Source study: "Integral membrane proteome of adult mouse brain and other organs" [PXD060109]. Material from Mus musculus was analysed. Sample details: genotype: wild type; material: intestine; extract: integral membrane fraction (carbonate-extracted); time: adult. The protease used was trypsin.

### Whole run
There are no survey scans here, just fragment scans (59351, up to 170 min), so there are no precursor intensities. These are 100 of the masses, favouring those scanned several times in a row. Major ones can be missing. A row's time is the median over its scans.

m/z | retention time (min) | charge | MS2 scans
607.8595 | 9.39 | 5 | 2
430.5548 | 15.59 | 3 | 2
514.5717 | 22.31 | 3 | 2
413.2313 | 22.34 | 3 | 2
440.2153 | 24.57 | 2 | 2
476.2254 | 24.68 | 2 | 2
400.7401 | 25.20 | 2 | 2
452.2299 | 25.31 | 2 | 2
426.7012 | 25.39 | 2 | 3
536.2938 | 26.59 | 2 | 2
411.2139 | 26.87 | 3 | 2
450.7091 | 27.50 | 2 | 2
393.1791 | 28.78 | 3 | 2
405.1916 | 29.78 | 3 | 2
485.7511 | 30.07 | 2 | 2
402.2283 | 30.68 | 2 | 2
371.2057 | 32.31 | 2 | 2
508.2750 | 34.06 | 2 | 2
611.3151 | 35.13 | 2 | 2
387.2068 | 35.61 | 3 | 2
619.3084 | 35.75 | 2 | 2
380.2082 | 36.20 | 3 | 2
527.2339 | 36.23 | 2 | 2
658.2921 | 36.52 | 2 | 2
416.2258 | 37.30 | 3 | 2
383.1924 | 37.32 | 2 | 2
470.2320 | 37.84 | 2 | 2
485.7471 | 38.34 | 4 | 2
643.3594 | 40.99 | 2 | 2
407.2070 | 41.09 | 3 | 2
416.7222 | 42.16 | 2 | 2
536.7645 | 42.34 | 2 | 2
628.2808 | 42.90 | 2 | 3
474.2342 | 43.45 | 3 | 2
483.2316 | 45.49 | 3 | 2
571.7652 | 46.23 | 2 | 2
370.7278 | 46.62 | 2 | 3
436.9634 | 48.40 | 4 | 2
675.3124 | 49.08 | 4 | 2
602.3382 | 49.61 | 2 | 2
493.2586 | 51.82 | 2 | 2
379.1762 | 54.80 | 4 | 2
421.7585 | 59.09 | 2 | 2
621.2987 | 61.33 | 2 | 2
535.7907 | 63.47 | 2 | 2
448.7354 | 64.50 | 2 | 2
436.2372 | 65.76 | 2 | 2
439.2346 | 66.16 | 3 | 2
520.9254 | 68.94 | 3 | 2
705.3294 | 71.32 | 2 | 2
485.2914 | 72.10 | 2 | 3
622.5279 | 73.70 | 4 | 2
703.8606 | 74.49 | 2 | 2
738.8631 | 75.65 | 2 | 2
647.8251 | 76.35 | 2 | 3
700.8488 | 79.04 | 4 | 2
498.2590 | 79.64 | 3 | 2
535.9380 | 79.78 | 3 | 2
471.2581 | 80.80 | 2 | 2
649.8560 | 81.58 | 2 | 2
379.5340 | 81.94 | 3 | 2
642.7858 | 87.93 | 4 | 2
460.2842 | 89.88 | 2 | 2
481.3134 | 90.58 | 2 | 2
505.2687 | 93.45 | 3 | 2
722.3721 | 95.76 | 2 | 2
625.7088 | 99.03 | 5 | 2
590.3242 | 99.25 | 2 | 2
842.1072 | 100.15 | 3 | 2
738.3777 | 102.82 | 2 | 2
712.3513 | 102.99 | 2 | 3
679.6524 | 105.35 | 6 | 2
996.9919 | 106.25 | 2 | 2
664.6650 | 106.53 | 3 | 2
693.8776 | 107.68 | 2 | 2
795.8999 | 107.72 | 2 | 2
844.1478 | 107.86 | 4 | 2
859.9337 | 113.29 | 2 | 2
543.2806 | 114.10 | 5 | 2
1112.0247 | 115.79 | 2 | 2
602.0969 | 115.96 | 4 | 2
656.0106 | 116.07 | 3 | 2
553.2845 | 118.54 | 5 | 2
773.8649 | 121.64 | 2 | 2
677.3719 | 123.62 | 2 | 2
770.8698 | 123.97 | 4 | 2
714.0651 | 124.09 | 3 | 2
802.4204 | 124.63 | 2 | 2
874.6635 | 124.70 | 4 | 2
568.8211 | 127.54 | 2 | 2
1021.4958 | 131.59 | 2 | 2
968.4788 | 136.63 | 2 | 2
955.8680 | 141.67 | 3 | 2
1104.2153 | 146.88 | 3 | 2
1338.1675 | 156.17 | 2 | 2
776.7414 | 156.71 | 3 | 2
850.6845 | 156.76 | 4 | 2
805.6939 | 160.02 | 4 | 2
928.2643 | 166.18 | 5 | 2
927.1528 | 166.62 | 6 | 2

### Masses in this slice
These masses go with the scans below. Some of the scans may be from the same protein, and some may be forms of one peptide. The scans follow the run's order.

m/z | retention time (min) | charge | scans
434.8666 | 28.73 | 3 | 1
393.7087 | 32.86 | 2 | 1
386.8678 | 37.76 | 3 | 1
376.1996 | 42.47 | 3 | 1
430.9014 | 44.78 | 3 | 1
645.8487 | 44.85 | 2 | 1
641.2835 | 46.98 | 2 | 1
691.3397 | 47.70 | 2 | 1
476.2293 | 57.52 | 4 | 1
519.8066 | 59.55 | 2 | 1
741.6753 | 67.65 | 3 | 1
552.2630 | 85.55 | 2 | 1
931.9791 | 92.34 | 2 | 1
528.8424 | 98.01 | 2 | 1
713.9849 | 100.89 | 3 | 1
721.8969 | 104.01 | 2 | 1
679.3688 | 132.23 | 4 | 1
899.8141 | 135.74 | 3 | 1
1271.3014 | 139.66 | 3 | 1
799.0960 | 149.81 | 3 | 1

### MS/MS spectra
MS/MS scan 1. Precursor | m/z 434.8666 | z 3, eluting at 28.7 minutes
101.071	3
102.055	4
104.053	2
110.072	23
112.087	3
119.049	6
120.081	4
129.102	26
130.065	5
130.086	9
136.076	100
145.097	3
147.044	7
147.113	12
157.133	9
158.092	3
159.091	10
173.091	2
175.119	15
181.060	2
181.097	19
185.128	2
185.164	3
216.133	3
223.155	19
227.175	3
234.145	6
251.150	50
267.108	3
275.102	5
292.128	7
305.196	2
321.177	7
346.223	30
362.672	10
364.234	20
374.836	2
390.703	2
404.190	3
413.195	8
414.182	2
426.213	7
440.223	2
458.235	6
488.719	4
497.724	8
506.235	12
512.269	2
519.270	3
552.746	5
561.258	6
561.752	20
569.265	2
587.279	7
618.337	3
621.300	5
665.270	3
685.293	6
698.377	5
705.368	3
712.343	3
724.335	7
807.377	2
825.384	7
Best candidate: YQWTHEHSSK
Reliability: firm, 99%
From: Cell adhesion molecule CEACAM20 (Ceacam20, Q9D2Z1)
Fragment assignments:
101.071	3	imm(Q)
102.055	4	imm(E)
104.053	2	n/a
110.072	23	imm(H)
112.087	3	n/a
119.049	6	n/a
120.081	4	n/a
129.102	26	y1-H2O
130.065	5	n/a
130.086	9	y1-NH3
136.076	100	imm(Y)
145.097	3	n/a
147.044	7	n/a
147.113	12	y1
157.133	9	n/a
158.092	3	n/a
159.091	10	imm(W)
173.091	2	n/a
175.119	15	n/a
181.060	2	n/a
181.097	19	n/a
185.128	2	n/a
185.164	3	n/a
216.133	3	y2-H2O
223.155	19	n/a
227.175	3	n/a
234.145	6	y2
251.150	50	n/a
267.108	3	HE internal
275.102	5	b2-NH3
292.128	7	b2
305.196	2	n/a
321.177	7	y3
346.223	30	n/a
362.672	10	y6++
364.234	20	n/a
374.836	2	n/a
390.703	2	n/a
404.190	3	y7-H2O++
413.195	8	y7++
414.182	2	n/a
426.213	7	n/a
440.223	2	y4-H2O
458.235	6	y4
488.719	4	n/a
497.724	8	y8-NH3++
506.235	12	y8++
512.269	2	n/a
519.270	3	n/a
552.746	5	n/a
561.258	6	y9-H2O++
561.752	20	y9-NH3++
569.265	2	y5-H2O
587.279	7	y5
618.337	3	n/a
621.300	5	n/a
665.270	3	n/a
685.293	6	n/a
698.377	5	n/a
705.368	3	n/a
712.343	3	n/a
724.335	7	y6
807.377	2	y7-H2O
825.384	7	y7

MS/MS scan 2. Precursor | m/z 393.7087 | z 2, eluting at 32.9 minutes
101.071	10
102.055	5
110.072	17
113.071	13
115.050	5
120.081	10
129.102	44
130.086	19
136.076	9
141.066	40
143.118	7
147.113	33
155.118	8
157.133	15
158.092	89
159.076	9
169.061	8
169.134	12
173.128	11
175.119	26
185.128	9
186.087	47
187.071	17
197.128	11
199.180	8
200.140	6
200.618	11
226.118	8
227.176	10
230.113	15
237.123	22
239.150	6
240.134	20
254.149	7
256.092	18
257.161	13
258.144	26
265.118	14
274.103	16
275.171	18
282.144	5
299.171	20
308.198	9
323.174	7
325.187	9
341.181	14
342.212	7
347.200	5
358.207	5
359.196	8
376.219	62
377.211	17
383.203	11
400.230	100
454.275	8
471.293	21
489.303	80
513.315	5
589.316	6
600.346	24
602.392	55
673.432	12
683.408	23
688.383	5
Best candidate: ADSIPGAR
Reliability: tentative, 45%
Next best: something else [tentative, 55%]
From: Cell adhesion molecule CEACAM20 (Ceacam20, Q9D2Z1), if the peptide is right
Fragment assignments:
101.071	10	n/a
102.055	5	n/a
110.072	17	n/a
113.071	13	n/a
115.050	5	n/a
120.081	10	n/a
129.102	44	n/a
130.086	19	n/a
136.076	9	n/a
141.066	40	n/a
143.118	7	n/a
147.113	33	n/a
155.118	8	n/a
157.133	15	n/a
158.092	89	y1-NH3
159.076	9	a2
169.061	8	b2-H2O
169.134	12	n/a
173.128	11	n/a
175.119	26	y1
185.128	9	n/a
186.087	47	n/a
187.071	17	b2
197.128	11	n/a
199.180	8	n/a
200.140	6	n/a
200.618	11	y4++
226.118	8	PGA internal
227.176	10	n/a
230.113	15	n/a
237.123	22	n/a
239.150	6	n/a
240.134	20	n/a
254.149	7	n/a
256.092	18	b3-H2O
257.161	13	y5++
258.144	26	n/a
265.118	14	n/a
274.103	16	b3
275.171	18	n/a
282.144	5	n/a
299.171	20	n/a
308.198	9	n/a
323.174	7	n/a
325.187	9	n/a
341.181	14	n/a
342.212	7	n/a
347.200	5	n/a
358.207	5	n/a
359.196	8	n/a
376.219	62	n/a
377.211	17	n/a
383.203	11	y4-NH3
400.230	100	y4
454.275	8	n/a
471.293	21	n/a
489.303	80	n/a
513.315	5	y5
589.316	6	n/a
600.346	24	y6
602.392	55	n/a
673.432	12	n/a
683.408	23	n/a
688.383	5	n/a

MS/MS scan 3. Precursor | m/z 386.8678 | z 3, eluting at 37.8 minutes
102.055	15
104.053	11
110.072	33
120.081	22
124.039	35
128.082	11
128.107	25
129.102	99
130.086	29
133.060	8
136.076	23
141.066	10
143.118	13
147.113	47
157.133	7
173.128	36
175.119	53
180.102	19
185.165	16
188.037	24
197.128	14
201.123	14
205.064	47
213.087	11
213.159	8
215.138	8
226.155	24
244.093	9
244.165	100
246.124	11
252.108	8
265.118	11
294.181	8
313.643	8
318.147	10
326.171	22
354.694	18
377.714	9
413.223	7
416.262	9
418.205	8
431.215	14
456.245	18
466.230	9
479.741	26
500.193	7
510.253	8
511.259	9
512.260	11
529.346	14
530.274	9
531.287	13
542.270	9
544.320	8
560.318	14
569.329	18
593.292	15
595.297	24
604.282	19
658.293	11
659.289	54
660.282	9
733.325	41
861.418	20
Best candidate: VTPKEWRDQ
Reliability: firm, 99%
From: Cytochrome c oxidase subunit 7B, mitochondrial (Cox7b, P56393)
Fragment assignments:
102.055	15	imm(E)
104.053	11	n/a
110.072	33	n/a
120.081	22	n/a
124.039	35	n/a
128.082	11	n/a
128.107	25	n/a
129.102	99	n/a
130.086	29	n/a
133.060	8	n/a
136.076	23	n/a
141.066	10	n/a
143.118	13	n/a
147.113	47	n/a
157.133	7	n/a
173.128	36	a2
175.119	53	n/a
180.102	19	n/a
185.165	16	n/a
188.037	24	n/a
197.128	14	n/a
201.123	14	b2
205.064	47	n/a
213.087	11	n/a
213.159	8	n/a
215.138	8	n/a
226.155	24	n/a
244.093	9	y2-H2O
244.165	100	n/a
246.124	11	n/a
252.108	8	n/a
265.118	11	n/a
294.181	8	n/a
313.643	8	n/a
318.147	10	n/a
326.171	22	n/a
354.694	18	n/a
377.714	9	n/a
413.223	7	n/a
416.262	9	n/a
418.205	8	y3
431.215	14	y6++
456.245	18	n/a
466.230	9	n/a
479.741	26	y7++
500.193	7	n/a
510.253	8	n/a
511.259	9	n/a
512.260	11	n/a
529.346	14	n/a
530.274	9	n/a
531.287	13	n/a
542.270	9	n/a
544.320	8	n/a
560.318	14	n/a
569.329	18	n/a
593.292	15	n/a
595.297	24	n/a
604.282	19	y4
658.293	11	n/a
659.289	54	n/a
660.282	9	n/a
733.325	41	y5
861.418	20	y6

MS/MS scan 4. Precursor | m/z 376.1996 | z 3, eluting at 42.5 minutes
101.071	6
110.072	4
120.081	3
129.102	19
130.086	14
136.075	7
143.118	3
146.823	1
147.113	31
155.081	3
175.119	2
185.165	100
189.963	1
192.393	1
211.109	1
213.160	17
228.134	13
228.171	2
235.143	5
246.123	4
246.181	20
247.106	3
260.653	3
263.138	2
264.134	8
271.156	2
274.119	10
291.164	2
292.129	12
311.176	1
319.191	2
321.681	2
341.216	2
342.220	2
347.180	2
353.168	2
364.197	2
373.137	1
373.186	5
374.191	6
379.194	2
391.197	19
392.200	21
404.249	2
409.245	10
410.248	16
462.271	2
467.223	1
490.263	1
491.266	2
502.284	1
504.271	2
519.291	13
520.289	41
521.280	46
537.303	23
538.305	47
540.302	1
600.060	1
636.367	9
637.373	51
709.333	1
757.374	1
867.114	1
Best candidate: QAGLDTHLSGK
Reliability: good, 90%
From: Transforming growth factor-beta-induced protein ig-h3 (Tgfbi, P82198)
Fragment assignments:
101.071	6	a1
110.072	4	imm(H)
120.081	3	n/a
129.102	19	y1-H2O
130.086	14	y1-NH3
136.075	7	n/a
143.118	3	n/a
146.823	1	n/a
147.113	31	y1
155.081	3	n/a
175.119	2	n/a
185.165	100	n/a
189.963	1	n/a
192.393	1	n/a
211.109	1	n/a
213.160	17	n/a
228.134	13	n/a
228.171	2	n/a
235.143	5	n/a
246.123	4	n/a
246.181	20	n/a
247.106	3	n/a
260.653	3	n/a
263.138	2	n/a
264.134	8	n/a
271.156	2	y5++
274.119	10	n/a
291.164	2	y3
292.129	12	n/a
311.176	1	n/a
319.191	2	n/a
321.681	2	y6++
341.216	2	n/a
342.220	2	n/a
347.180	2	n/a
353.168	2	b7-H2O++
364.197	2	n/a
373.137	1	n/a
373.186	5	n/a
374.191	6	n/a
379.194	2	y7++
391.197	19	n/a
392.200	21	n/a
404.249	2	y4
409.245	10	n/a
410.248	16	n/a
462.271	2	n/a
467.223	1	b5-H2O
490.263	1	n/a
491.266	2	n/a
502.284	1	n/a
504.271	2	n/a
519.291	13	n/a
520.289	41	n/a
521.280	46	n/a
537.303	23	n/a
538.305	47	n/a
540.302	1	n/a
600.060	1	n/a
636.367	9	n/a
637.373	51	n/a
709.333	1	n/a
757.374	1	y7
867.114	1	n/a

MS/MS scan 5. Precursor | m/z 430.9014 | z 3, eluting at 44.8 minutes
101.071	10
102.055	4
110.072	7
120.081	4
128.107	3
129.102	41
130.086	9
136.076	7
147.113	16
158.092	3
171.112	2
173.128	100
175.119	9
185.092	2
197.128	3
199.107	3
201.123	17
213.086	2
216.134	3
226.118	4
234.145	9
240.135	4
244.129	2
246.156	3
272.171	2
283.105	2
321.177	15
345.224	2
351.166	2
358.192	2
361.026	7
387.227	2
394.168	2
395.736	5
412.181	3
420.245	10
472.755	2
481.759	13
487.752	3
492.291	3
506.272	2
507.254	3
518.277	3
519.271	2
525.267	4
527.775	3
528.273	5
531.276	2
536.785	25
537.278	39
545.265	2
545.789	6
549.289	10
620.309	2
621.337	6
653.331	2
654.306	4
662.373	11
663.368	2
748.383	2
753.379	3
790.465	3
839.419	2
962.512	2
Best candidate: SLQGDKLEVSSK
Reliability: firm, 99%
From: Transforming growth factor-beta-induced protein ig-h3 (Tgfbi, P82198)
Fragment assignments:
101.071	10	imm(Q)
102.055	4	imm(E)
110.072	7	n/a
120.081	4	n/a
128.107	3	n/a
129.102	41	y1-H2O
130.086	9	y1-NH3
136.076	7	n/a
147.113	16	y1
158.092	3	n/a
171.112	2	n/a
173.128	100	a2
175.119	9	n/a
185.092	2	n/a
197.128	3	n/a
199.107	3	n/a
201.123	17	b2
213.086	2	n/a
216.134	3	y2-H2O
226.118	4	n/a
234.145	9	y2
240.135	4	n/a
244.129	2	DK internal
246.156	3	n/a
272.171	2	n/a
283.105	2	n/a
321.177	15	y3
345.224	2	n/a
351.166	2	n/a
358.192	2	n/a
361.026	7	n/a
387.227	2	y7-NH3++
394.168	2	n/a
395.736	5	y7++
412.181	3	n/a
420.245	10	y4
472.755	2	y9-H2O++
481.759	13	y9++
487.752	3	n/a
492.291	3	n/a
506.272	2	n/a
507.254	3	n/a
518.277	3	n/a
519.271	2	n/a
525.267	4	n/a
527.775	3	n/a
528.273	5	n/a
531.276	2	y5-H2O
536.785	25	y10-H2O++
537.278	39	y10-NH3++
545.265	2	n/a
545.789	6	y10++
549.289	10	y5
620.309	2	n/a
621.337	6	n/a
653.331	2	n/a
654.306	4	n/a
662.373	11	y6
663.368	2	n/a
748.383	2	n/a
753.379	3	n/a
790.465	3	y7
839.419	2	n/a
962.512	2	y9

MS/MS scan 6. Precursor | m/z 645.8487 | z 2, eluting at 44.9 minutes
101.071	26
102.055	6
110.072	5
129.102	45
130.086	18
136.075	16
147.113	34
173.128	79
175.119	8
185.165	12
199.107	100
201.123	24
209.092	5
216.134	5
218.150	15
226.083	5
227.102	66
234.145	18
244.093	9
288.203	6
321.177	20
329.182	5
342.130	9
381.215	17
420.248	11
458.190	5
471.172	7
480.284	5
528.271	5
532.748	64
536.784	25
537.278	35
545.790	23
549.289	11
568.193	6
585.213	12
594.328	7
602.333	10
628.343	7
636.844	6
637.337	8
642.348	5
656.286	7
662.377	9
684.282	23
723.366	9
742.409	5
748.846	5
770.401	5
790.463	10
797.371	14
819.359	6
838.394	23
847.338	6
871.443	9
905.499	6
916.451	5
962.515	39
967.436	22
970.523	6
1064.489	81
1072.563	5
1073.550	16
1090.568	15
Same neutral mass as scan 5, in a different charge state and at about the same time. Recurring here: scan 5's y2, y3, y4, y5, y6, y7, y9 and y10++.
Best candidate: SLQGDKLEVSSK
Reliability: firm, 99%
From: Transforming growth factor-beta-induced protein ig-h3 (Tgfbi, P82198)
Fragment assignments:
101.071	26	imm(Q)
102.055	6	imm(E)
110.072	5	n/a
129.102	45	y1-H2O
130.086	18	y1-NH3
136.075	16	n/a
147.113	34	y1
173.128	79	a2
175.119	8	n/a
185.165	12	n/a
199.107	100	n/a
201.123	24	b2
209.092	5	n/a
216.134	5	y2-H2O
218.150	15	n/a
226.083	5	n/a
227.102	66	n/a
234.145	18	y2
244.093	9	n/a
288.203	6	n/a
321.177	20	y3
329.182	5	b3
342.130	9	n/a
381.215	17	n/a
420.248	11	y4
458.190	5	n/a
471.172	7	n/a
480.284	5	n/a
528.271	5	n/a
532.748	64	n/a
536.784	25	y10-H2O++
537.278	35	y10-NH3++
545.790	23	y10++
549.289	11	y5
568.193	6	n/a
585.213	12	n/a
594.328	7	n/a
602.333	10	y11++
628.343	7	n/a
636.844	6	precursor-H2O++
637.337	8	precursor-NH3++
642.348	5	n/a
656.286	7	n/a
662.377	9	y6
684.282	23	n/a
723.366	9	n/a
742.409	5	b7
748.846	5	n/a
770.401	5	n/a
790.463	10	y7
797.371	14	n/a
819.359	6	n/a
838.394	23	n/a
847.338	6	n/a
871.443	9	b8
905.499	6	y8
916.451	5	n/a
962.515	39	y9
967.436	22	n/a
970.523	6	b9
1064.489	81	n/a
1072.563	5	y10-H2O
1073.550	16	y10-NH3
1090.568	15	y10

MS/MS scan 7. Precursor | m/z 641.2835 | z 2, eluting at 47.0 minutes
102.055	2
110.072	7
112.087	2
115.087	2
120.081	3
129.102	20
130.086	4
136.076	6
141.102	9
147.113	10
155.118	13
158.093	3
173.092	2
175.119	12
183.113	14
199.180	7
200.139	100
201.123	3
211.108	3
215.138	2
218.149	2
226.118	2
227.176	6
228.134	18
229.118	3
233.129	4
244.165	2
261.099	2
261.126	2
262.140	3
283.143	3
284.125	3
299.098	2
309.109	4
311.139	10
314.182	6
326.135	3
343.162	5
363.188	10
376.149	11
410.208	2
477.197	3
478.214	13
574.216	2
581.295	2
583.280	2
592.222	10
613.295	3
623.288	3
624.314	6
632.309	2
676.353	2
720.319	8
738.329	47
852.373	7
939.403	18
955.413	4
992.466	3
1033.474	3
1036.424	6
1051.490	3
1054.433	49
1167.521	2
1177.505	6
Best candidate: NIDSNPYDTDK
Reliability: firm, 99%
From: Vesicle-fusing ATPase (Nsf, P46460)
Fragment assignments:
102.055	2	n/a
110.072	7	n/a
112.087	2	n/a
115.087	2	n/a
120.081	3	n/a
129.102	20	y1-H2O
130.086	4	y1-NH3
136.076	6	imm(Y)
141.102	9	n/a
147.113	10	y1
155.118	13	n/a
158.093	3	n/a
173.092	2	n/a
175.119	12	n/a
183.113	14	n/a
199.180	7	n/a
200.139	100	a2
201.123	3	ID-CO internal
211.108	3	b2-NH3
215.138	2	n/a
218.149	2	n/a
226.118	2	n/a
227.176	6	n/a
228.134	18	b2
229.118	3	ID internal
233.129	4	PY-CO internal
244.165	2	n/a
261.099	2	n/a
261.126	2	PY internal
262.140	3	y2
283.143	3	n/a
284.125	3	n/a
299.098	2	n/a
309.109	4	n/a
311.139	10	n/a
314.182	6	n/a
326.135	3	b3-NH3
343.162	5	b3
363.188	10	y3
376.149	11	PYD internal
410.208	2	n/a
477.197	3	PYDT internal
478.214	13	y4
574.216	2	n/a
581.295	2	n/a
583.280	2	n/a
592.222	10	PYDTD internal
613.295	3	n/a
623.288	3	n/a
624.314	6	n/a
632.309	2	n/a
676.353	2	n/a
720.319	8	y6-H2O
738.329	47	y6
852.373	7	y7
939.403	18	y8
955.413	4	n/a
992.466	3	n/a
1033.474	3	n/a
1036.424	6	y9-H2O
1051.490	3	n/a
1054.433	49	y9
1167.521	2	y10
1177.505	6	n/a

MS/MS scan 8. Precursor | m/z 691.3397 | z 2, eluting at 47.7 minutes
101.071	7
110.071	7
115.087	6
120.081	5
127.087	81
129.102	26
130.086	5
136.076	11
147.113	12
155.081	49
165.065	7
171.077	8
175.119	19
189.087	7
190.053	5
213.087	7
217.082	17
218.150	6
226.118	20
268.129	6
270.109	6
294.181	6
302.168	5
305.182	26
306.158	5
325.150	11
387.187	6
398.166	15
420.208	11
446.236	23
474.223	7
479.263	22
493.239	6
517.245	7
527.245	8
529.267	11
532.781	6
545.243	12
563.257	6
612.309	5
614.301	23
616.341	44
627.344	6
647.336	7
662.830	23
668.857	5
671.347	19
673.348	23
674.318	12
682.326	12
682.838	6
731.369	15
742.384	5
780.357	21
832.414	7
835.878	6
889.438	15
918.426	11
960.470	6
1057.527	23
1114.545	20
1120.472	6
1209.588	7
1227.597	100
Best candidate: unknown

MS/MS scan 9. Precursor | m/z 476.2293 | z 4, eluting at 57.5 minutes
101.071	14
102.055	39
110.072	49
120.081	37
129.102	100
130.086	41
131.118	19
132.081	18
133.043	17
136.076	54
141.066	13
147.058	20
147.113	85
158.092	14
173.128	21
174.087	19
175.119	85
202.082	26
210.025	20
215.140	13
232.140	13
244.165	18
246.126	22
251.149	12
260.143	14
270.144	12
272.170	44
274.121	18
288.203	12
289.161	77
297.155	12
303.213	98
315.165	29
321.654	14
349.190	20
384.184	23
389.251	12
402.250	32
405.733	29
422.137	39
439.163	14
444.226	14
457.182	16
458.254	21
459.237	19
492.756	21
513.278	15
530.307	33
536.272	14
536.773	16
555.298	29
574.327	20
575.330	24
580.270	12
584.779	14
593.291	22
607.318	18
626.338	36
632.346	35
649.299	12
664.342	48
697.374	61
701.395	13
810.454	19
Best candidate: NSLC[+57.0215]IENSC[+71.0371]IAAHDKR
Reliability: good, 90%
From: Transforming growth factor-beta-induced protein ig-h3 (Tgfbi, P82198)
Fragment assignments:
101.071	14	n/a
102.055	39	imm(E)
110.072	49	imm(H)
120.081	37	n/a
129.102	100	n/a
130.086	41	n/a
131.118	19	n/a
132.081	18	n/a
133.043	17	imm(C(cam))
136.076	54	n/a
141.066	13	n/a
147.058	20	n/a
147.113	85	n/a
158.092	14	y1-NH3
173.128	21	n/a
174.087	19	a2
175.119	85	y1
202.082	26	b2
210.025	20	n/a
215.140	13	n/a
232.140	13	n/a
244.165	18	n/a
246.126	22	n/a
251.149	12	n/a
260.143	14	n/a
270.144	12	n/a
272.170	44	n/a
274.121	18	n/a
288.203	12	n/a
289.161	77	n/a
297.155	12	b3-H2O
303.213	98	y2
315.165	29	b3
321.654	14	n/a
349.190	20	y6++
384.184	23	n/a
389.251	12	n/a
402.250	32	n/a
405.733	29	y7++
422.137	39	n/a
439.163	14	n/a
444.226	14	n/a
457.182	16	b4-H2O
458.254	21	n/a
459.237	19	n/a
492.756	21	y8++
513.278	15	n/a
530.307	33	n/a
536.272	14	y9++
536.773	16	y9++ isotope
555.298	29	y4
574.327	20	n/a
575.330	24	n/a
580.270	12	n/a
584.779	14	y10-NH3++
593.291	22	y10++
607.318	18	n/a
626.338	36	y5
632.346	35	n/a
649.299	12	y11-NH3++
664.342	48	n/a
697.374	61	y6
701.395	13	n/a
810.454	19	y7

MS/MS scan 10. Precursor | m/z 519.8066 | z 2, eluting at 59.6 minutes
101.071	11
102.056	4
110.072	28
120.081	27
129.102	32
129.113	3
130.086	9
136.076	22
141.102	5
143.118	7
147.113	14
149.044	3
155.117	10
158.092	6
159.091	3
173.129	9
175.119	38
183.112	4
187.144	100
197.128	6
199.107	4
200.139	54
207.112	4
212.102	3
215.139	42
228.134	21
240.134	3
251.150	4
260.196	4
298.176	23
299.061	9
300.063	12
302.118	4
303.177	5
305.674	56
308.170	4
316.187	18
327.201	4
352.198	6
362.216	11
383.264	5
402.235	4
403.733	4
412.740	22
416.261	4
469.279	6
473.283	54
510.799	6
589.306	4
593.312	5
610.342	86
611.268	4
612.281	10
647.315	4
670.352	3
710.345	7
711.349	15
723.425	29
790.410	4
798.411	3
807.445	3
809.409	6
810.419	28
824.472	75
Best candidate: TLTIHGLQR
Reliability: firm, 99%
From: Cell adhesion molecule CEACAM20 (Ceacam20, Q9D2Z1)
Fragment assignments:
101.071	11	imm(Q)
102.056	4	n/a
110.072	28	imm(H)
120.081	27	n/a
129.102	32	n/a
129.113	3	imm(R)
130.086	9	n/a
136.076	22	n/a
141.102	5	n/a
143.118	7	n/a
147.113	14	n/a
149.044	3	n/a
155.117	10	n/a
158.092	6	y1-NH3
159.091	3	n/a
173.129	9	n/a
175.119	38	y1
183.112	4	n/a
187.144	100	a2
197.128	6	b2-H2O
199.107	4	n/a
200.139	54	n/a
207.112	4	n/a
212.102	3	n/a
215.139	42	b2
228.134	21	n/a
240.134	3	n/a
251.150	4	IH internal
260.196	4	n/a
298.176	23	b3-H2O
299.061	9	n/a
300.063	12	n/a
302.118	4	n/a
303.177	5	y2
305.674	56	y5++
308.170	4	IHG internal
316.187	18	b3
327.201	4	n/a
352.198	6	TIH internal
362.216	11	y6++
383.264	5	n/a
402.235	4	n/a
403.733	4	y7-H2O++
412.740	22	y7++
416.261	4	y3
469.279	6	y8++
473.283	54	y4
510.799	6	precursor-H2O++
589.306	4	n/a
593.312	5	y5-NH3
610.342	86	y5
611.268	4	n/a
612.281	10	n/a
647.315	4	n/a
670.352	3	n/a
710.345	7	n/a
711.349	15	n/a
723.425	29	y6
790.410	4	n/a
798.411	3	n/a
807.445	3	y7-NH3
809.409	6	n/a
810.419	28	n/a
824.472	75	y7

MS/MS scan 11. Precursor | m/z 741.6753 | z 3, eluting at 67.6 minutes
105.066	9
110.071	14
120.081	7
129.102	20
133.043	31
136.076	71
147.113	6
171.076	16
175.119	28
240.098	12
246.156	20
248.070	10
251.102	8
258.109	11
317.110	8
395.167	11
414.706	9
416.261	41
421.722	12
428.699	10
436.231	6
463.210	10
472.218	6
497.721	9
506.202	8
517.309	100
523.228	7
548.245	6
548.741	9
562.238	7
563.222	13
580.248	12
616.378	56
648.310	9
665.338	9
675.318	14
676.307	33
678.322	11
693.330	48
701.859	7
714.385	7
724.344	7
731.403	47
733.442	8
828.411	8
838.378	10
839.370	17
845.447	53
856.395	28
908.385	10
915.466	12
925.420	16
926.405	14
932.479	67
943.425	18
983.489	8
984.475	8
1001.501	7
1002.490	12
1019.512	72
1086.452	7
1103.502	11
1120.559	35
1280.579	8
Best candidate: QEHQGIYSC[+57.0215]TSSNDVTGLAR
Reliability: firm, 99%
From: Cell adhesion molecule CEACAM20 (Ceacam20, Q9D2Z1)
Fragment assignments:
105.066	9	n/a
110.071	14	imm(H)
120.081	7	n/a
129.102	20	n/a
133.043	31	imm(C(cam))
136.076	71	imm(Y)
147.113	6	n/a
171.076	16	n/a
175.119	28	y1
240.098	12	b2-H2O
246.156	20	y2
248.070	10	SC[+57.0215] internal
251.102	8	YS internal
258.109	11	b2
317.110	8	SND internal
395.167	11	b3
414.706	9	n/a
416.261	41	y4
421.722	12	n/a
428.699	10	b7++
436.231	6	HQGI internal
463.210	10	b8-H2O++
472.218	6	b8++
497.721	9	n/a
506.202	8	b4-NH3
517.309	100	y5
523.228	7	b4
548.245	6	n/a
548.741	9	n/a
562.238	7	b5-H2O
563.222	13	b5-NH3
580.248	12	b5
616.378	56	y6
648.310	9	n/a
665.338	9	a6
675.318	14	b6-H2O
676.307	33	b6-NH3
678.322	11	n/a
693.330	48	b6
701.859	7	n/a
714.385	7	y7-NH3
724.344	7	n/a
731.403	47	y7
733.442	8	n/a
828.411	8	n/a
838.378	10	b7-H2O
839.370	17	b7-NH3
845.447	53	y8
856.395	28	b7
908.385	10	n/a
915.466	12	n/a
925.420	16	b8-H2O
926.405	14	b8-NH3
932.479	67	y9
943.425	18	b8
983.489	8	n/a
984.475	8	n/a
1001.501	7	y10-H2O
1002.490	12	y10-NH3
1019.512	72	y10
1086.452	7	n/a
1103.502	11	n/a
1120.559	35	y11
1280.579	8	y12

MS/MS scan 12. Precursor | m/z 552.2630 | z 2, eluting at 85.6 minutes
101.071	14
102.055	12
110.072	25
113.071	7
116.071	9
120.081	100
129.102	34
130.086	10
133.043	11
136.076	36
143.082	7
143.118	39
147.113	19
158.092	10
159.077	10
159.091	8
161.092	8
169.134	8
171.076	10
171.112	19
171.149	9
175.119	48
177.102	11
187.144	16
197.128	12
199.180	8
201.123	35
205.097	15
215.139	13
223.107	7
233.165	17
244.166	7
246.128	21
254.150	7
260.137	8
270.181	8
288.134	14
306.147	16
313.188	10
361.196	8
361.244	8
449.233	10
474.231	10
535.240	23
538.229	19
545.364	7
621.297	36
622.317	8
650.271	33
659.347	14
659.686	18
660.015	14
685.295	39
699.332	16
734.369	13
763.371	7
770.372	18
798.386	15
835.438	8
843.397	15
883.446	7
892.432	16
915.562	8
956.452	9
Best candidate: FGTLFTM[+15.9949]DR
Reliability: firm, 99%
From: Transforming growth factor-beta-induced protein ig-h3 (Tgfbi, P82198)
Fragment assignments:
101.071	14	n/a
102.055	12	n/a
110.072	25	n/a
113.071	7	n/a
116.071	9	n/a
120.081	100	imm(F)
129.102	34	n/a
130.086	10	n/a
133.043	11	n/a
136.076	36	n/a
143.082	7	n/a
143.118	39	n/a
147.113	19	n/a
158.092	10	y1-NH3
159.077	10	n/a
159.091	8	n/a
161.092	8	n/a
169.134	8	n/a
171.076	10	n/a
171.112	19	n/a
171.149	9	n/a
175.119	48	y1
177.102	11	a2
187.144	16	n/a
197.128	12	n/a
199.180	8	n/a
201.123	35	n/a
205.097	15	b2
215.139	13	n/a
223.107	7	n/a
233.165	17	n/a
244.166	7	n/a
246.128	21	n/a
254.150	7	n/a
260.137	8	n/a
270.181	8	n/a
288.134	14	b3-H2O
306.147	16	b3
313.188	10	n/a
361.196	8	n/a
361.244	8	n/a
449.233	10	n/a
474.231	10	y4-CH4SO
535.240	23	n/a
538.229	19	y4
545.364	7	n/a
621.297	36	y5-CH4SO
622.317	8	n/a
650.271	33	n/a
659.347	14	n/a
659.686	18	n/a
660.015	14	n/a
685.295	39	y5
699.332	16	n/a
734.369	13	n/a
763.371	7	n/a
770.372	18	n/a
798.386	15	y6
835.438	8	n/a
843.397	15	n/a
883.446	7	n/a
892.432	16	n/a
915.562	8	n/a
956.452	9	y8

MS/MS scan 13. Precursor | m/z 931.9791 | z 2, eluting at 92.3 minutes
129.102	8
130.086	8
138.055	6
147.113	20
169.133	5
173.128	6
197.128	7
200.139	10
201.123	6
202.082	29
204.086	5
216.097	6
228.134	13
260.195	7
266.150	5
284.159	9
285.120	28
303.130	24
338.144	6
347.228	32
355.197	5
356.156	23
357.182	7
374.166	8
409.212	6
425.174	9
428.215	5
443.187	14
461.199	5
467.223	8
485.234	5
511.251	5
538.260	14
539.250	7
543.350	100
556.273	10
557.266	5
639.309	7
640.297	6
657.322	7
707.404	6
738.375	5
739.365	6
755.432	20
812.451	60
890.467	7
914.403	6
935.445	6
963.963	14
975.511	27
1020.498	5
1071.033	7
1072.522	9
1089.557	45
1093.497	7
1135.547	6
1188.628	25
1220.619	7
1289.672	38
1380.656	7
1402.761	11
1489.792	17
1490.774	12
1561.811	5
Best candidate: SNTASLTVNYGPDPVSIK
Reliability: firm, 99%
From: Cell adhesion molecule CEACAM20 (Ceacam20, Q9D2Z1)
Fragment assignments:
129.102	8	y1-H2O
130.086	8	y1-NH3
138.055	6	n/a
147.113	20	y1
169.133	5	PV-CO internal
173.128	6	SL-CO internal
197.128	7	PV internal
200.139	10	n/a
201.123	6	SL internal
202.082	29	b2
204.086	5	n/a
216.097	6	NT internal
228.134	13	n/a
260.195	7	y2
266.150	5	PVS-H2O internal
284.159	9	PVS internal
285.120	28	b3-H2O
303.130	24	b3
338.144	6	n/a
347.228	32	y3
355.197	5	n/a
356.156	23	b4-H2O
357.182	7	n/a
374.166	8	b4
409.212	6	n/a
425.174	9	n/a
428.215	5	n/a
443.187	14	b5-H2O
461.199	5	b5
467.223	8	n/a
485.234	5	n/a
511.251	5	n/a
538.260	14	n/a
539.250	7	n/a
543.350	100	y5
556.273	10	b6-H2O
557.266	5	n/a
639.309	7	n/a
640.297	6	n/a
657.322	7	b7-H2O
707.404	6	n/a
738.375	5	n/a
739.365	6	n/a
755.432	20	y7
812.451	60	y8
890.467	7	n/a
914.403	6	n/a
935.445	6	n/a
963.963	14	n/a
975.511	27	y9
1020.498	5	n/a
1071.033	7	n/a
1072.522	9	y10-NH3
1089.557	45	y10
1093.497	7	n/a
1135.547	6	n/a
1188.628	25	y11
1220.619	7	n/a
1289.672	38	y12
1380.656	7	n/a
1402.761	11	y13
1489.792	17	y14
1490.774	12	n/a
1561.811	5	n/a

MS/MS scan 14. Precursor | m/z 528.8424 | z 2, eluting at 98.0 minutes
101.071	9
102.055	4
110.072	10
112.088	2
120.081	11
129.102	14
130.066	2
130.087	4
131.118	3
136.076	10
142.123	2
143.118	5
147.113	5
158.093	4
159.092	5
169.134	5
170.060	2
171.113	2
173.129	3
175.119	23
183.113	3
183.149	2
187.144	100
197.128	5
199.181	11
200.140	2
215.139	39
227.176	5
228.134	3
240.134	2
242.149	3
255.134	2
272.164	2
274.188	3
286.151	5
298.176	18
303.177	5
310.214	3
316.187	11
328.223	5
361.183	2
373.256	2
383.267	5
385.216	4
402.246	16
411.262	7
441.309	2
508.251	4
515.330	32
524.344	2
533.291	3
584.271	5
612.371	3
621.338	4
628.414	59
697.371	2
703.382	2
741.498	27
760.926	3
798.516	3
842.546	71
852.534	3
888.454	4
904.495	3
Best candidate: TLTILIVQR
Reliability: firm, 99%
From: Cell adhesion molecule CEACAM20 (Ceacam20, Q9D2Z1)
Fragment assignments:
101.071	9	imm(Q)
102.055	4	n/a
110.072	10	n/a
112.088	2	imm(R-NH3)
120.081	11	n/a
129.102	14	n/a
130.066	2	n/a
130.087	4	n/a
131.118	3	n/a
136.076	10	n/a
142.123	2	n/a
143.118	5	n/a
147.113	5	n/a
158.093	4	y1-NH3
159.092	5	n/a
169.134	5	n/a
170.060	2	n/a
171.113	2	n/a
173.129	3	n/a
175.119	23	y1
183.113	3	n/a
183.149	2	n/a
187.144	100	a2
197.128	5	b2-H2O
199.181	11	IL-CO internal
200.140	2	VQ-CO internal
215.139	39	b2
227.176	5	IL internal
228.134	3	VQ internal
240.134	2	n/a
242.149	3	n/a
255.134	2	n/a
272.164	2	n/a
274.188	3	n/a
286.151	5	y2-NH3
298.176	18	b3-H2O
303.177	5	y2
310.214	3	LTI-H2O internal
316.187	11	b3
328.223	5	LTI internal
361.183	2	n/a
373.256	2	n/a
383.267	5	n/a
385.216	4	y3-NH3
402.246	16	y3
411.262	7	b4-H2O
441.309	2	LTIL internal
508.251	4	n/a
515.330	32	y4
524.344	2	b5-H2O
533.291	3	n/a
584.271	5	n/a
612.371	3	n/a
621.338	4	n/a
628.414	59	y5
697.371	2	n/a
703.382	2	n/a
741.498	27	y6
760.926	3	n/a
798.516	3	n/a
842.546	71	y7
852.534	3	n/a
888.454	4	n/a
904.495	3	n/a

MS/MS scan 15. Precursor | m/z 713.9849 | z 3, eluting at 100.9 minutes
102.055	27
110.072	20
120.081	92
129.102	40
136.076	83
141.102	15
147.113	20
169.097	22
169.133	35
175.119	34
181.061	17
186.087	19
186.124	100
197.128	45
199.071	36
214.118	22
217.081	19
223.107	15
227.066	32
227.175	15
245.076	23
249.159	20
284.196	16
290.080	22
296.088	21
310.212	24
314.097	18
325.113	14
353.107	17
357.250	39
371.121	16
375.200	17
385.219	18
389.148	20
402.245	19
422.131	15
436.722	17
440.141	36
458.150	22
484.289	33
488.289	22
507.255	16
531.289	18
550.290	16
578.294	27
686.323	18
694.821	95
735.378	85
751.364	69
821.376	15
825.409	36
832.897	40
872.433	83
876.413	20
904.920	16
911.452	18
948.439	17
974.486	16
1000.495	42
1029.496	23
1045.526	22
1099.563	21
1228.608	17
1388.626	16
Best candidate: EDSGSYLC[+57.0215]EVQHGFEVQR
Reliability: firm, 99%
From: Cell adhesion molecule CEACAM20 (Ceacam20, Q9D2Z1)
Fragment assignments:
102.055	27	a1
110.072	20	imm(H)
120.081	92	imm(F)
129.102	40	n/a
136.076	83	imm(Y)
141.102	15	n/a
147.113	20	n/a
169.097	22	n/a
169.133	35	n/a
175.119	34	y1
181.061	17	n/a
186.087	19	n/a
186.124	100	n/a
197.128	45	n/a
199.071	36	n/a
214.118	22	n/a
217.081	19	a2
223.107	15	n/a
227.066	32	b2-H2O
227.175	15	n/a
245.076	23	b2
249.159	20	n/a
284.196	16	n/a
290.080	22	C[+57.0215]E internal
296.088	21	n/a
310.212	24	n/a
314.097	18	b3-H2O
325.113	14	n/a
353.107	17	n/a
357.250	39	n/a
371.121	16	b4-H2O
375.200	17	n/a
385.219	18	y3-NH3
389.148	20	C[+57.0215]EV internal
402.245	19	y3
422.131	15	n/a
436.722	17	y7++
440.141	36	n/a
458.150	22	b5-H2O
484.289	33	n/a
488.289	22	n/a
507.255	16	n/a
531.289	18	y4
550.290	16	y9++
578.294	27	n/a
686.323	18	n/a
694.821	95	y11++
735.378	85	y6
751.364	69	y12++
821.376	15	n/a
825.409	36	n/a
832.897	40	y13++
872.433	83	y7
876.413	20	y14++
904.920	16	y15++
911.452	18	n/a
948.439	17	y16++
974.486	16	n/a
1000.495	42	y8
1029.496	23	n/a
1045.526	22	n/a
1099.563	21	y9
1228.608	17	y10
1388.626	16	y11

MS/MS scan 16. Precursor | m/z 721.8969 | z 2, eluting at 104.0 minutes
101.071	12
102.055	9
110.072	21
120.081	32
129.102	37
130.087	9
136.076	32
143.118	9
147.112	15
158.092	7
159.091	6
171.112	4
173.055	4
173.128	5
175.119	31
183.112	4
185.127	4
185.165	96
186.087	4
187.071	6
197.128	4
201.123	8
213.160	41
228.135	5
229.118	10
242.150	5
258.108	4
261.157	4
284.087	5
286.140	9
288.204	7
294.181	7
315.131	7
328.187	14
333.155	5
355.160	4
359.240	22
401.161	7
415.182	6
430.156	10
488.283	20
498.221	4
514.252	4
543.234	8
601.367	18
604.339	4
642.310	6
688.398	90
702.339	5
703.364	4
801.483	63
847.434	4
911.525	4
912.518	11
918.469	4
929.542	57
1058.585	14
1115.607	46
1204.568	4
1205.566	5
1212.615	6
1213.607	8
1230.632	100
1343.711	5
Best candidate: VLDGEQLSIEALR
Reliability: firm, 99%
From: Cell adhesion molecule CEACAM20 (Ceacam20, Q9D2Z1)
Fragment assignments:
101.071	12	imm(Q)
102.055	9	imm(E)
110.072	21	n/a
120.081	32	n/a
129.102	37	n/a
130.087	9	n/a
136.076	32	n/a
143.118	9	n/a
147.112	15	n/a
158.092	7	y1-NH3
159.091	6	n/a
171.112	4	n/a
173.055	4	DG internal
173.128	5	LS-CO internal
175.119	31	y1
183.112	4	LS-H2O internal
185.127	4	AL internal
185.165	96	a2
186.087	4	n/a
187.071	6	GE internal
197.128	4	n/a
201.123	8	LS internal
213.160	41	b2
228.135	5	n/a
229.118	10	LD internal
242.150	5	QL internal
258.108	4	EQ internal
261.157	4	n/a
284.087	5	n/a
286.140	9	LDG internal
288.204	7	y2
294.181	7	n/a
315.131	7	GEQ internal
328.187	14	b3
333.155	5	n/a
355.160	4	n/a
359.240	22	y3
401.161	7	n/a
415.182	6	LDGE internal
430.156	10	DGEQ internal
488.283	20	y4
498.221	4	n/a
514.252	4	b5
543.234	8	n/a
601.367	18	y5
604.339	4	n/a
642.310	6	b6
688.398	90	y6
702.339	5	n/a
703.364	4	n/a
801.483	63	y7
847.434	4	n/a
911.525	4	y8-H2O
912.518	11	y8-NH3
918.469	4	n/a
929.542	57	y8
1058.585	14	y9
1115.607	46	y10
1204.568	4	n/a
1205.566	5	n/a
1212.615	6	y11-H2O
1213.607	8	y11-NH3
1230.632	100	y11
1343.711	5	y12

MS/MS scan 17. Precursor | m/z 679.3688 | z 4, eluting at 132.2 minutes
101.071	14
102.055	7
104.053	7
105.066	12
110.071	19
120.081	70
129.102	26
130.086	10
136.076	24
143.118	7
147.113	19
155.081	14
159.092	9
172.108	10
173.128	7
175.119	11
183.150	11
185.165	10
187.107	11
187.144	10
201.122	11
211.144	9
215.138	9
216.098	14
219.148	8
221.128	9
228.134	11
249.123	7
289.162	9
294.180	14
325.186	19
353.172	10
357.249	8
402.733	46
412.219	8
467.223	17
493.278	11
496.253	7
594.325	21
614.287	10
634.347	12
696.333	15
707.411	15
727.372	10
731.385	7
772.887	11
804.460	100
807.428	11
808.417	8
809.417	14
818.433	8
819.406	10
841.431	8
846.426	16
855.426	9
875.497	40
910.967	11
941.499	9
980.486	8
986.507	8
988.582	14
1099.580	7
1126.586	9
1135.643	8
Best candidate: QAGLDTHLSGKEQLTFLAPLNSVFK
Reliability: good, 90%
From: Transforming growth factor-beta-induced protein ig-h3 (Tgfbi, P82198)
Fragment assignments:
101.071	14	a1
102.055	7	imm(E)
104.053	7	n/a
105.066	12	n/a
110.071	19	imm(H)
120.081	70	imm(F)
129.102	26	y1-H2O
130.086	10	y1-NH3
136.076	24	n/a
143.118	7	n/a
147.113	19	y1
155.081	14	n/a
159.092	9	n/a
172.108	10	a2
173.128	7	LS-CO internal
175.119	11	n/a
183.150	11	PL-CO internal
185.165	10	n/a
187.107	11	SV internal
187.144	10	LT-CO internal
201.122	11	LS internal
211.144	9	PL internal
215.138	9	LT internal
216.098	14	n/a
219.148	8	n/a
221.128	9	TF-CO internal
228.134	11	LN internal
249.123	7	TF internal
289.162	9	n/a
294.180	14	y2
325.186	19	PLN internal
353.172	10	b7-H2O++
357.249	8	n/a
402.733	46	y7++
412.219	8	PLNS internal
467.223	17	b5-H2O
493.278	11	n/a
496.253	7	n/a
594.325	21	y5
614.287	10	n/a
634.347	12	n/a
696.333	15	n/a
707.411	15	y6
727.372	10	n/a
731.385	7	n/a
772.887	11	n/a
804.460	100	y7
807.428	11	n/a
808.417	8	n/a
809.417	14	n/a
818.433	8	n/a
819.406	10	n/a
841.431	8	n/a
846.426	16	n/a
855.426	9	b16-NH3++
875.497	40	y8
910.967	11	n/a
941.499	9	n/a
980.486	8	b10
986.507	8	n/a
988.582	14	y9
1099.580	7	n/a
1126.586	9	n/a
1135.643	8	y10

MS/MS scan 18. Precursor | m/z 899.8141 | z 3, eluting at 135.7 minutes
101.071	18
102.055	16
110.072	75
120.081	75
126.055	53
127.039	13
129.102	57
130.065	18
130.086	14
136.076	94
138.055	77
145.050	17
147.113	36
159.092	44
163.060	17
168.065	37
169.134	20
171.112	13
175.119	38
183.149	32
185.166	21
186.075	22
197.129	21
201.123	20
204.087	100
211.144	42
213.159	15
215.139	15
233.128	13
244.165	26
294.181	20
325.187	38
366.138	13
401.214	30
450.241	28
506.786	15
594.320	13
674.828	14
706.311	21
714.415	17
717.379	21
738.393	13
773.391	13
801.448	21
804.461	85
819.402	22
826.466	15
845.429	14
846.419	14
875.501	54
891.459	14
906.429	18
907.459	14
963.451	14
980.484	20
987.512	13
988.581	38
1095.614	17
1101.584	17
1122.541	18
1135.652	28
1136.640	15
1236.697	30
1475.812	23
Against scan 17, the neutral mass is about 17.03 Da lighter. Recurring here: scan 17's y1, y2, y5, y7, y8, y9 and y10. Moved by the same mass: scan 17's b10 to 963.451.
Best candidate: [-17.0265]-QAGLDTHLSGKEQLTFLAPLNSVFK
Reliability: firm, 99%
From: Transforming growth factor-beta-induced protein ig-h3 (Tgfbi, P82198)
Fragment assignments:
101.071	18	imm(Q)
102.055	16	imm(E)
110.072	75	imm(H)
120.081	75	imm(F)
126.055	53	n/a
127.039	13	n/a
129.102	57	y1-H2O
130.065	18	n/a
130.086	14	y1-NH3
136.076	94	n/a
138.055	77	n/a
145.050	17	n/a
147.113	36	y1
159.092	44	n/a
163.060	17	n/a
168.065	37	n/a
169.134	20	n/a
171.112	13	n/a
175.119	38	n/a
183.149	32	n/a
185.166	21	n/a
186.075	22	n/a
197.129	21	y3++
201.123	20	n/a
204.087	100	n/a
211.144	42	n/a
213.159	15	n/a
215.139	15	n/a
233.128	13	n/a
244.165	26	n/a
294.181	20	y2
325.187	38	PLN internal
366.138	13	n/a
401.214	30	n/a
450.241	28	n/a
506.786	15	n/a
594.320	13	y5
674.828	14	b13++
706.311	21	b7
714.415	17	n/a
717.379	21	n/a
738.393	13	n/a
773.391	13	n/a
801.448	21	n/a
804.461	85	y7
819.402	22	b8
826.466	15	n/a
845.429	14	n/a
846.419	14	b16-H2O++
875.501	54	y8
891.459	14	n/a
906.429	18	b9
907.459	14	n/a
963.451	14	b10
980.484	20	n/a
987.512	13	n/a
988.581	38	y9
1095.614	17	n/a
1101.584	17	n/a
1122.541	18	n/a
1135.652	28	y10
1136.640	15	n/a
1236.697	30	y11
1475.812	23	n/a

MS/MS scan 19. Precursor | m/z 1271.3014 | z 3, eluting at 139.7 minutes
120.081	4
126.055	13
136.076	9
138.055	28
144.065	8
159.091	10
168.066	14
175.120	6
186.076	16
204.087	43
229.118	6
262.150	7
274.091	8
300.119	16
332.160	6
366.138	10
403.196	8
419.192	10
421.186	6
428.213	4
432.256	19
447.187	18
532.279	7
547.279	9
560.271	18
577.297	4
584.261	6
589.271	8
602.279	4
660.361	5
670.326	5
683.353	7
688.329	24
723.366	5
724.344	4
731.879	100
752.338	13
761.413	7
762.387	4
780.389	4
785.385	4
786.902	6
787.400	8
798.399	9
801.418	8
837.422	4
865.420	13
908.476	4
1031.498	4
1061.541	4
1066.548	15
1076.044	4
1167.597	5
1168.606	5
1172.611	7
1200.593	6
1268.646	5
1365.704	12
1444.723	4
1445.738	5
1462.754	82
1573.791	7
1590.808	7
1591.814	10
Best candidate: VEAQSSPVPAYAWYLPSDFIQPPTTGTFTIDAVSR
Reliability: firm, 99%
From: Cell adhesion molecule CEACAM20 (Ceacam20, Q9D2Z1)
Fragment assignments:
120.081	4	imm(F)
126.055	13	n/a
136.076	9	imm(Y)
138.055	28	n/a
144.065	8	n/a
159.091	10	imm(W)
168.066	14	n/a
175.120	6	y1
186.076	16	n/a
204.087	43	n/a
229.118	6	b2
262.150	7	y2
274.091	8	n/a
300.119	16	PSD internal
332.160	6	PAY internal
366.138	10	n/a
403.196	8	PAYA internal
419.192	10	n/a
421.186	6	YAW internal
428.213	4	b4
432.256	19	y4
447.187	18	PSDF internal
532.279	7	n/a
547.279	9	y5
560.271	18	PSDFI internal
577.297	4	n/a
584.261	6	b6-H2O
589.271	8	n/a
602.279	4	b6
660.361	5	y6
670.326	5	n/a
683.353	7	y13++
688.329	24	PSDFIQ internal
723.366	5	y14-NH3++
724.344	4	n/a
731.879	100	y14++
752.338	13	PAYAWY internal
761.413	7	y7
762.387	4	n/a
780.389	4	b8-H2O
785.385	4	n/a
786.902	6	y15-H2O++
787.400	8	y15-NH3++
798.399	9	b8
801.418	8	n/a
837.422	4	n/a
865.420	13	n/a
908.476	4	y8
1031.498	4	n/a
1061.541	4	n/a
1066.548	15	y10
1076.044	4	n/a
1167.597	5	y11
1168.606	5	y11 isotope
1172.611	7	n/a
1200.593	6	b12
1268.646	5	y12
1365.704	12	y13
1444.723	4	n/a
1445.738	5	y14-NH3
1462.754	82	y14
1573.791	7	y15-NH3
1590.808	7	y15
1591.814	10	y15 isotope

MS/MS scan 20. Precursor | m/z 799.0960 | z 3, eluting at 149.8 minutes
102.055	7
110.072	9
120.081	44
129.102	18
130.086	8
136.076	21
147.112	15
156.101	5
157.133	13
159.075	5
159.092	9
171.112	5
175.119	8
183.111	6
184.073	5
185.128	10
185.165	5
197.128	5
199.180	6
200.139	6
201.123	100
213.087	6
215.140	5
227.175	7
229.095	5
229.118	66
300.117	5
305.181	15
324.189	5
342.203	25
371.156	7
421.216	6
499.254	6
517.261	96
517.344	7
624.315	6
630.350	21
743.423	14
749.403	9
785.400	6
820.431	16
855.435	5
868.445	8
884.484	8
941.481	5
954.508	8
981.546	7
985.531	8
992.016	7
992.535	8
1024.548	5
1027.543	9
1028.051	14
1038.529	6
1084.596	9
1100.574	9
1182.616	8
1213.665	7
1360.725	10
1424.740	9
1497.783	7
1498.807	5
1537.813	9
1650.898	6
Best candidate: DILATN[+0.9840]GVIHFIDELLIPDSAK
Reliability: good, 85%
Next best: something else [speculative, 15%]
From: Transforming growth factor-beta-induced protein ig-h3 (Tgfbi, P82198)
Fragment assignments:
102.055	7	imm(E)
110.072	9	imm(H)
120.081	44	imm(F)
129.102	18	y1-H2O
130.086	8	y1-NH3
136.076	21	n/a
147.112	15	y1
156.101	5	n/a
157.133	13	LA-CO internal
159.075	5	SA internal
159.092	9	n/a
171.112	5	n/a
175.119	8	n/a
183.111	6	n/a
184.073	5	n/a
185.128	10	LA internal
185.165	5	n/a
197.128	5	n/a
199.180	6	IL-CO internal
200.139	6	y2-H2O
201.123	100	a2
213.087	6	PD internal
215.140	5	n/a
227.175	7	IL internal
229.095	5	n/a
229.118	66	b2
300.117	5	PDS internal
305.181	15	y3
324.189	5	b3-H2O
342.203	25	b3
371.156	7	PDSA internal
421.216	6	n/a
499.254	6	y5-H2O
517.261	96	y5
517.344	7	n/a
624.315	6	n/a
630.350	21	y6
743.423	14	y7
749.403	9	y13++
785.400	6	b8
820.431	16	n/a
855.435	5	n/a
868.445	8	n/a
884.484	8	n/a
941.481	5	n/a
954.508	8	n/a
981.546	7	n/a
985.531	8	n/a
992.016	7	y18++
992.535	8	n/a
1024.548	5	n/a
1027.543	9	y19++
1028.051	14	y19++ isotope
1038.529	6	n/a
1084.596	9	n/a
1100.574	9	y10
1182.616	8	b11
1213.665	7	y11
1360.725	10	y12
1424.740	9	n/a
1497.783	7	y13
1498.807	5	n/a
1537.813	9	n/a
1650.898	6	n/a

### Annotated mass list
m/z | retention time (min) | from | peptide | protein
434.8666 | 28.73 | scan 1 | YQWTHEHSSK | Ceacam20
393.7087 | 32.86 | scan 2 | ADSIPGAR (only a guess) | Ceacam20, if the peptide is right
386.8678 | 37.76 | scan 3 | VTPKEWRDQ | Cox7b
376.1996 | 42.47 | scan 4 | QAGLDTHLSGK | Tgfbi
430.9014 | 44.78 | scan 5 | SLQGDKLEVSSK | Tgfbi
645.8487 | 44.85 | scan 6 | SLQGDKLEVSSK | Tgfbi
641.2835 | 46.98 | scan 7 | NIDSNPYDTDK | Nsf
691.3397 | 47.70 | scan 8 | unknown | -
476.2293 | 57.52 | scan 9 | NSLC[+57.0215]IENSC[+71.0371]IAAHDKR | Tgfbi
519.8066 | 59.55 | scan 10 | TLTIHGLQR | Ceacam20
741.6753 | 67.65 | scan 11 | QEHQGIYSC[+57.0215]TSSNDVTGLAR | Ceacam20
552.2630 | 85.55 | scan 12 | FGTLFTM[+15.9949]DR | Tgfbi
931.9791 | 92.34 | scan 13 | SNTASLTVNYGPDPVSIK | Ceacam20
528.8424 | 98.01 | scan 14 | TLTILIVQR | Ceacam20
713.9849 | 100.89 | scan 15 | EDSGSYLC[+57.0215]EVQHGFEVQR | Ceacam20
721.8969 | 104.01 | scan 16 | VLDGEQLSIEALR | Ceacam20
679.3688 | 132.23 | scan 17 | QAGLDTHLSGKEQLTFLAPLNSVFK | Tgfbi
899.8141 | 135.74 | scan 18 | [-17.0265]-QAGLDTHLSGKEQLTFLAPLNSVFK | Tgfbi
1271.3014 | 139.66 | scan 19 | VEAQSSPVPAYAWYLPSDFIQPPTTGTFTIDAVSR | Ceacam20
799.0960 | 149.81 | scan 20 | DILATN[+0.9840]GVIHFIDELLIPDSAK | Tgfbi

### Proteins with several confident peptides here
- Scans 1, 10, 11, 13, 14, 15, 16 and 19: 8 peptides of Cell adhesion molecule CEACAM20 (Ceacam20, Q9D2Z1). These scans cover residues 104-148, 171-205, 291-299 and 368-410 of its 577 residues. Scan 2 may belong here too.
- Scans 4, 5, 6, 9, 12, 17, 18 and 20: 6 peptides of Transforming growth factor-beta-induced protein ig-h3 (Tgfbi, P82198). These scans cover residues 356-377, 397-421, 470-485, 488-496 and 591-602 of its 683 residues.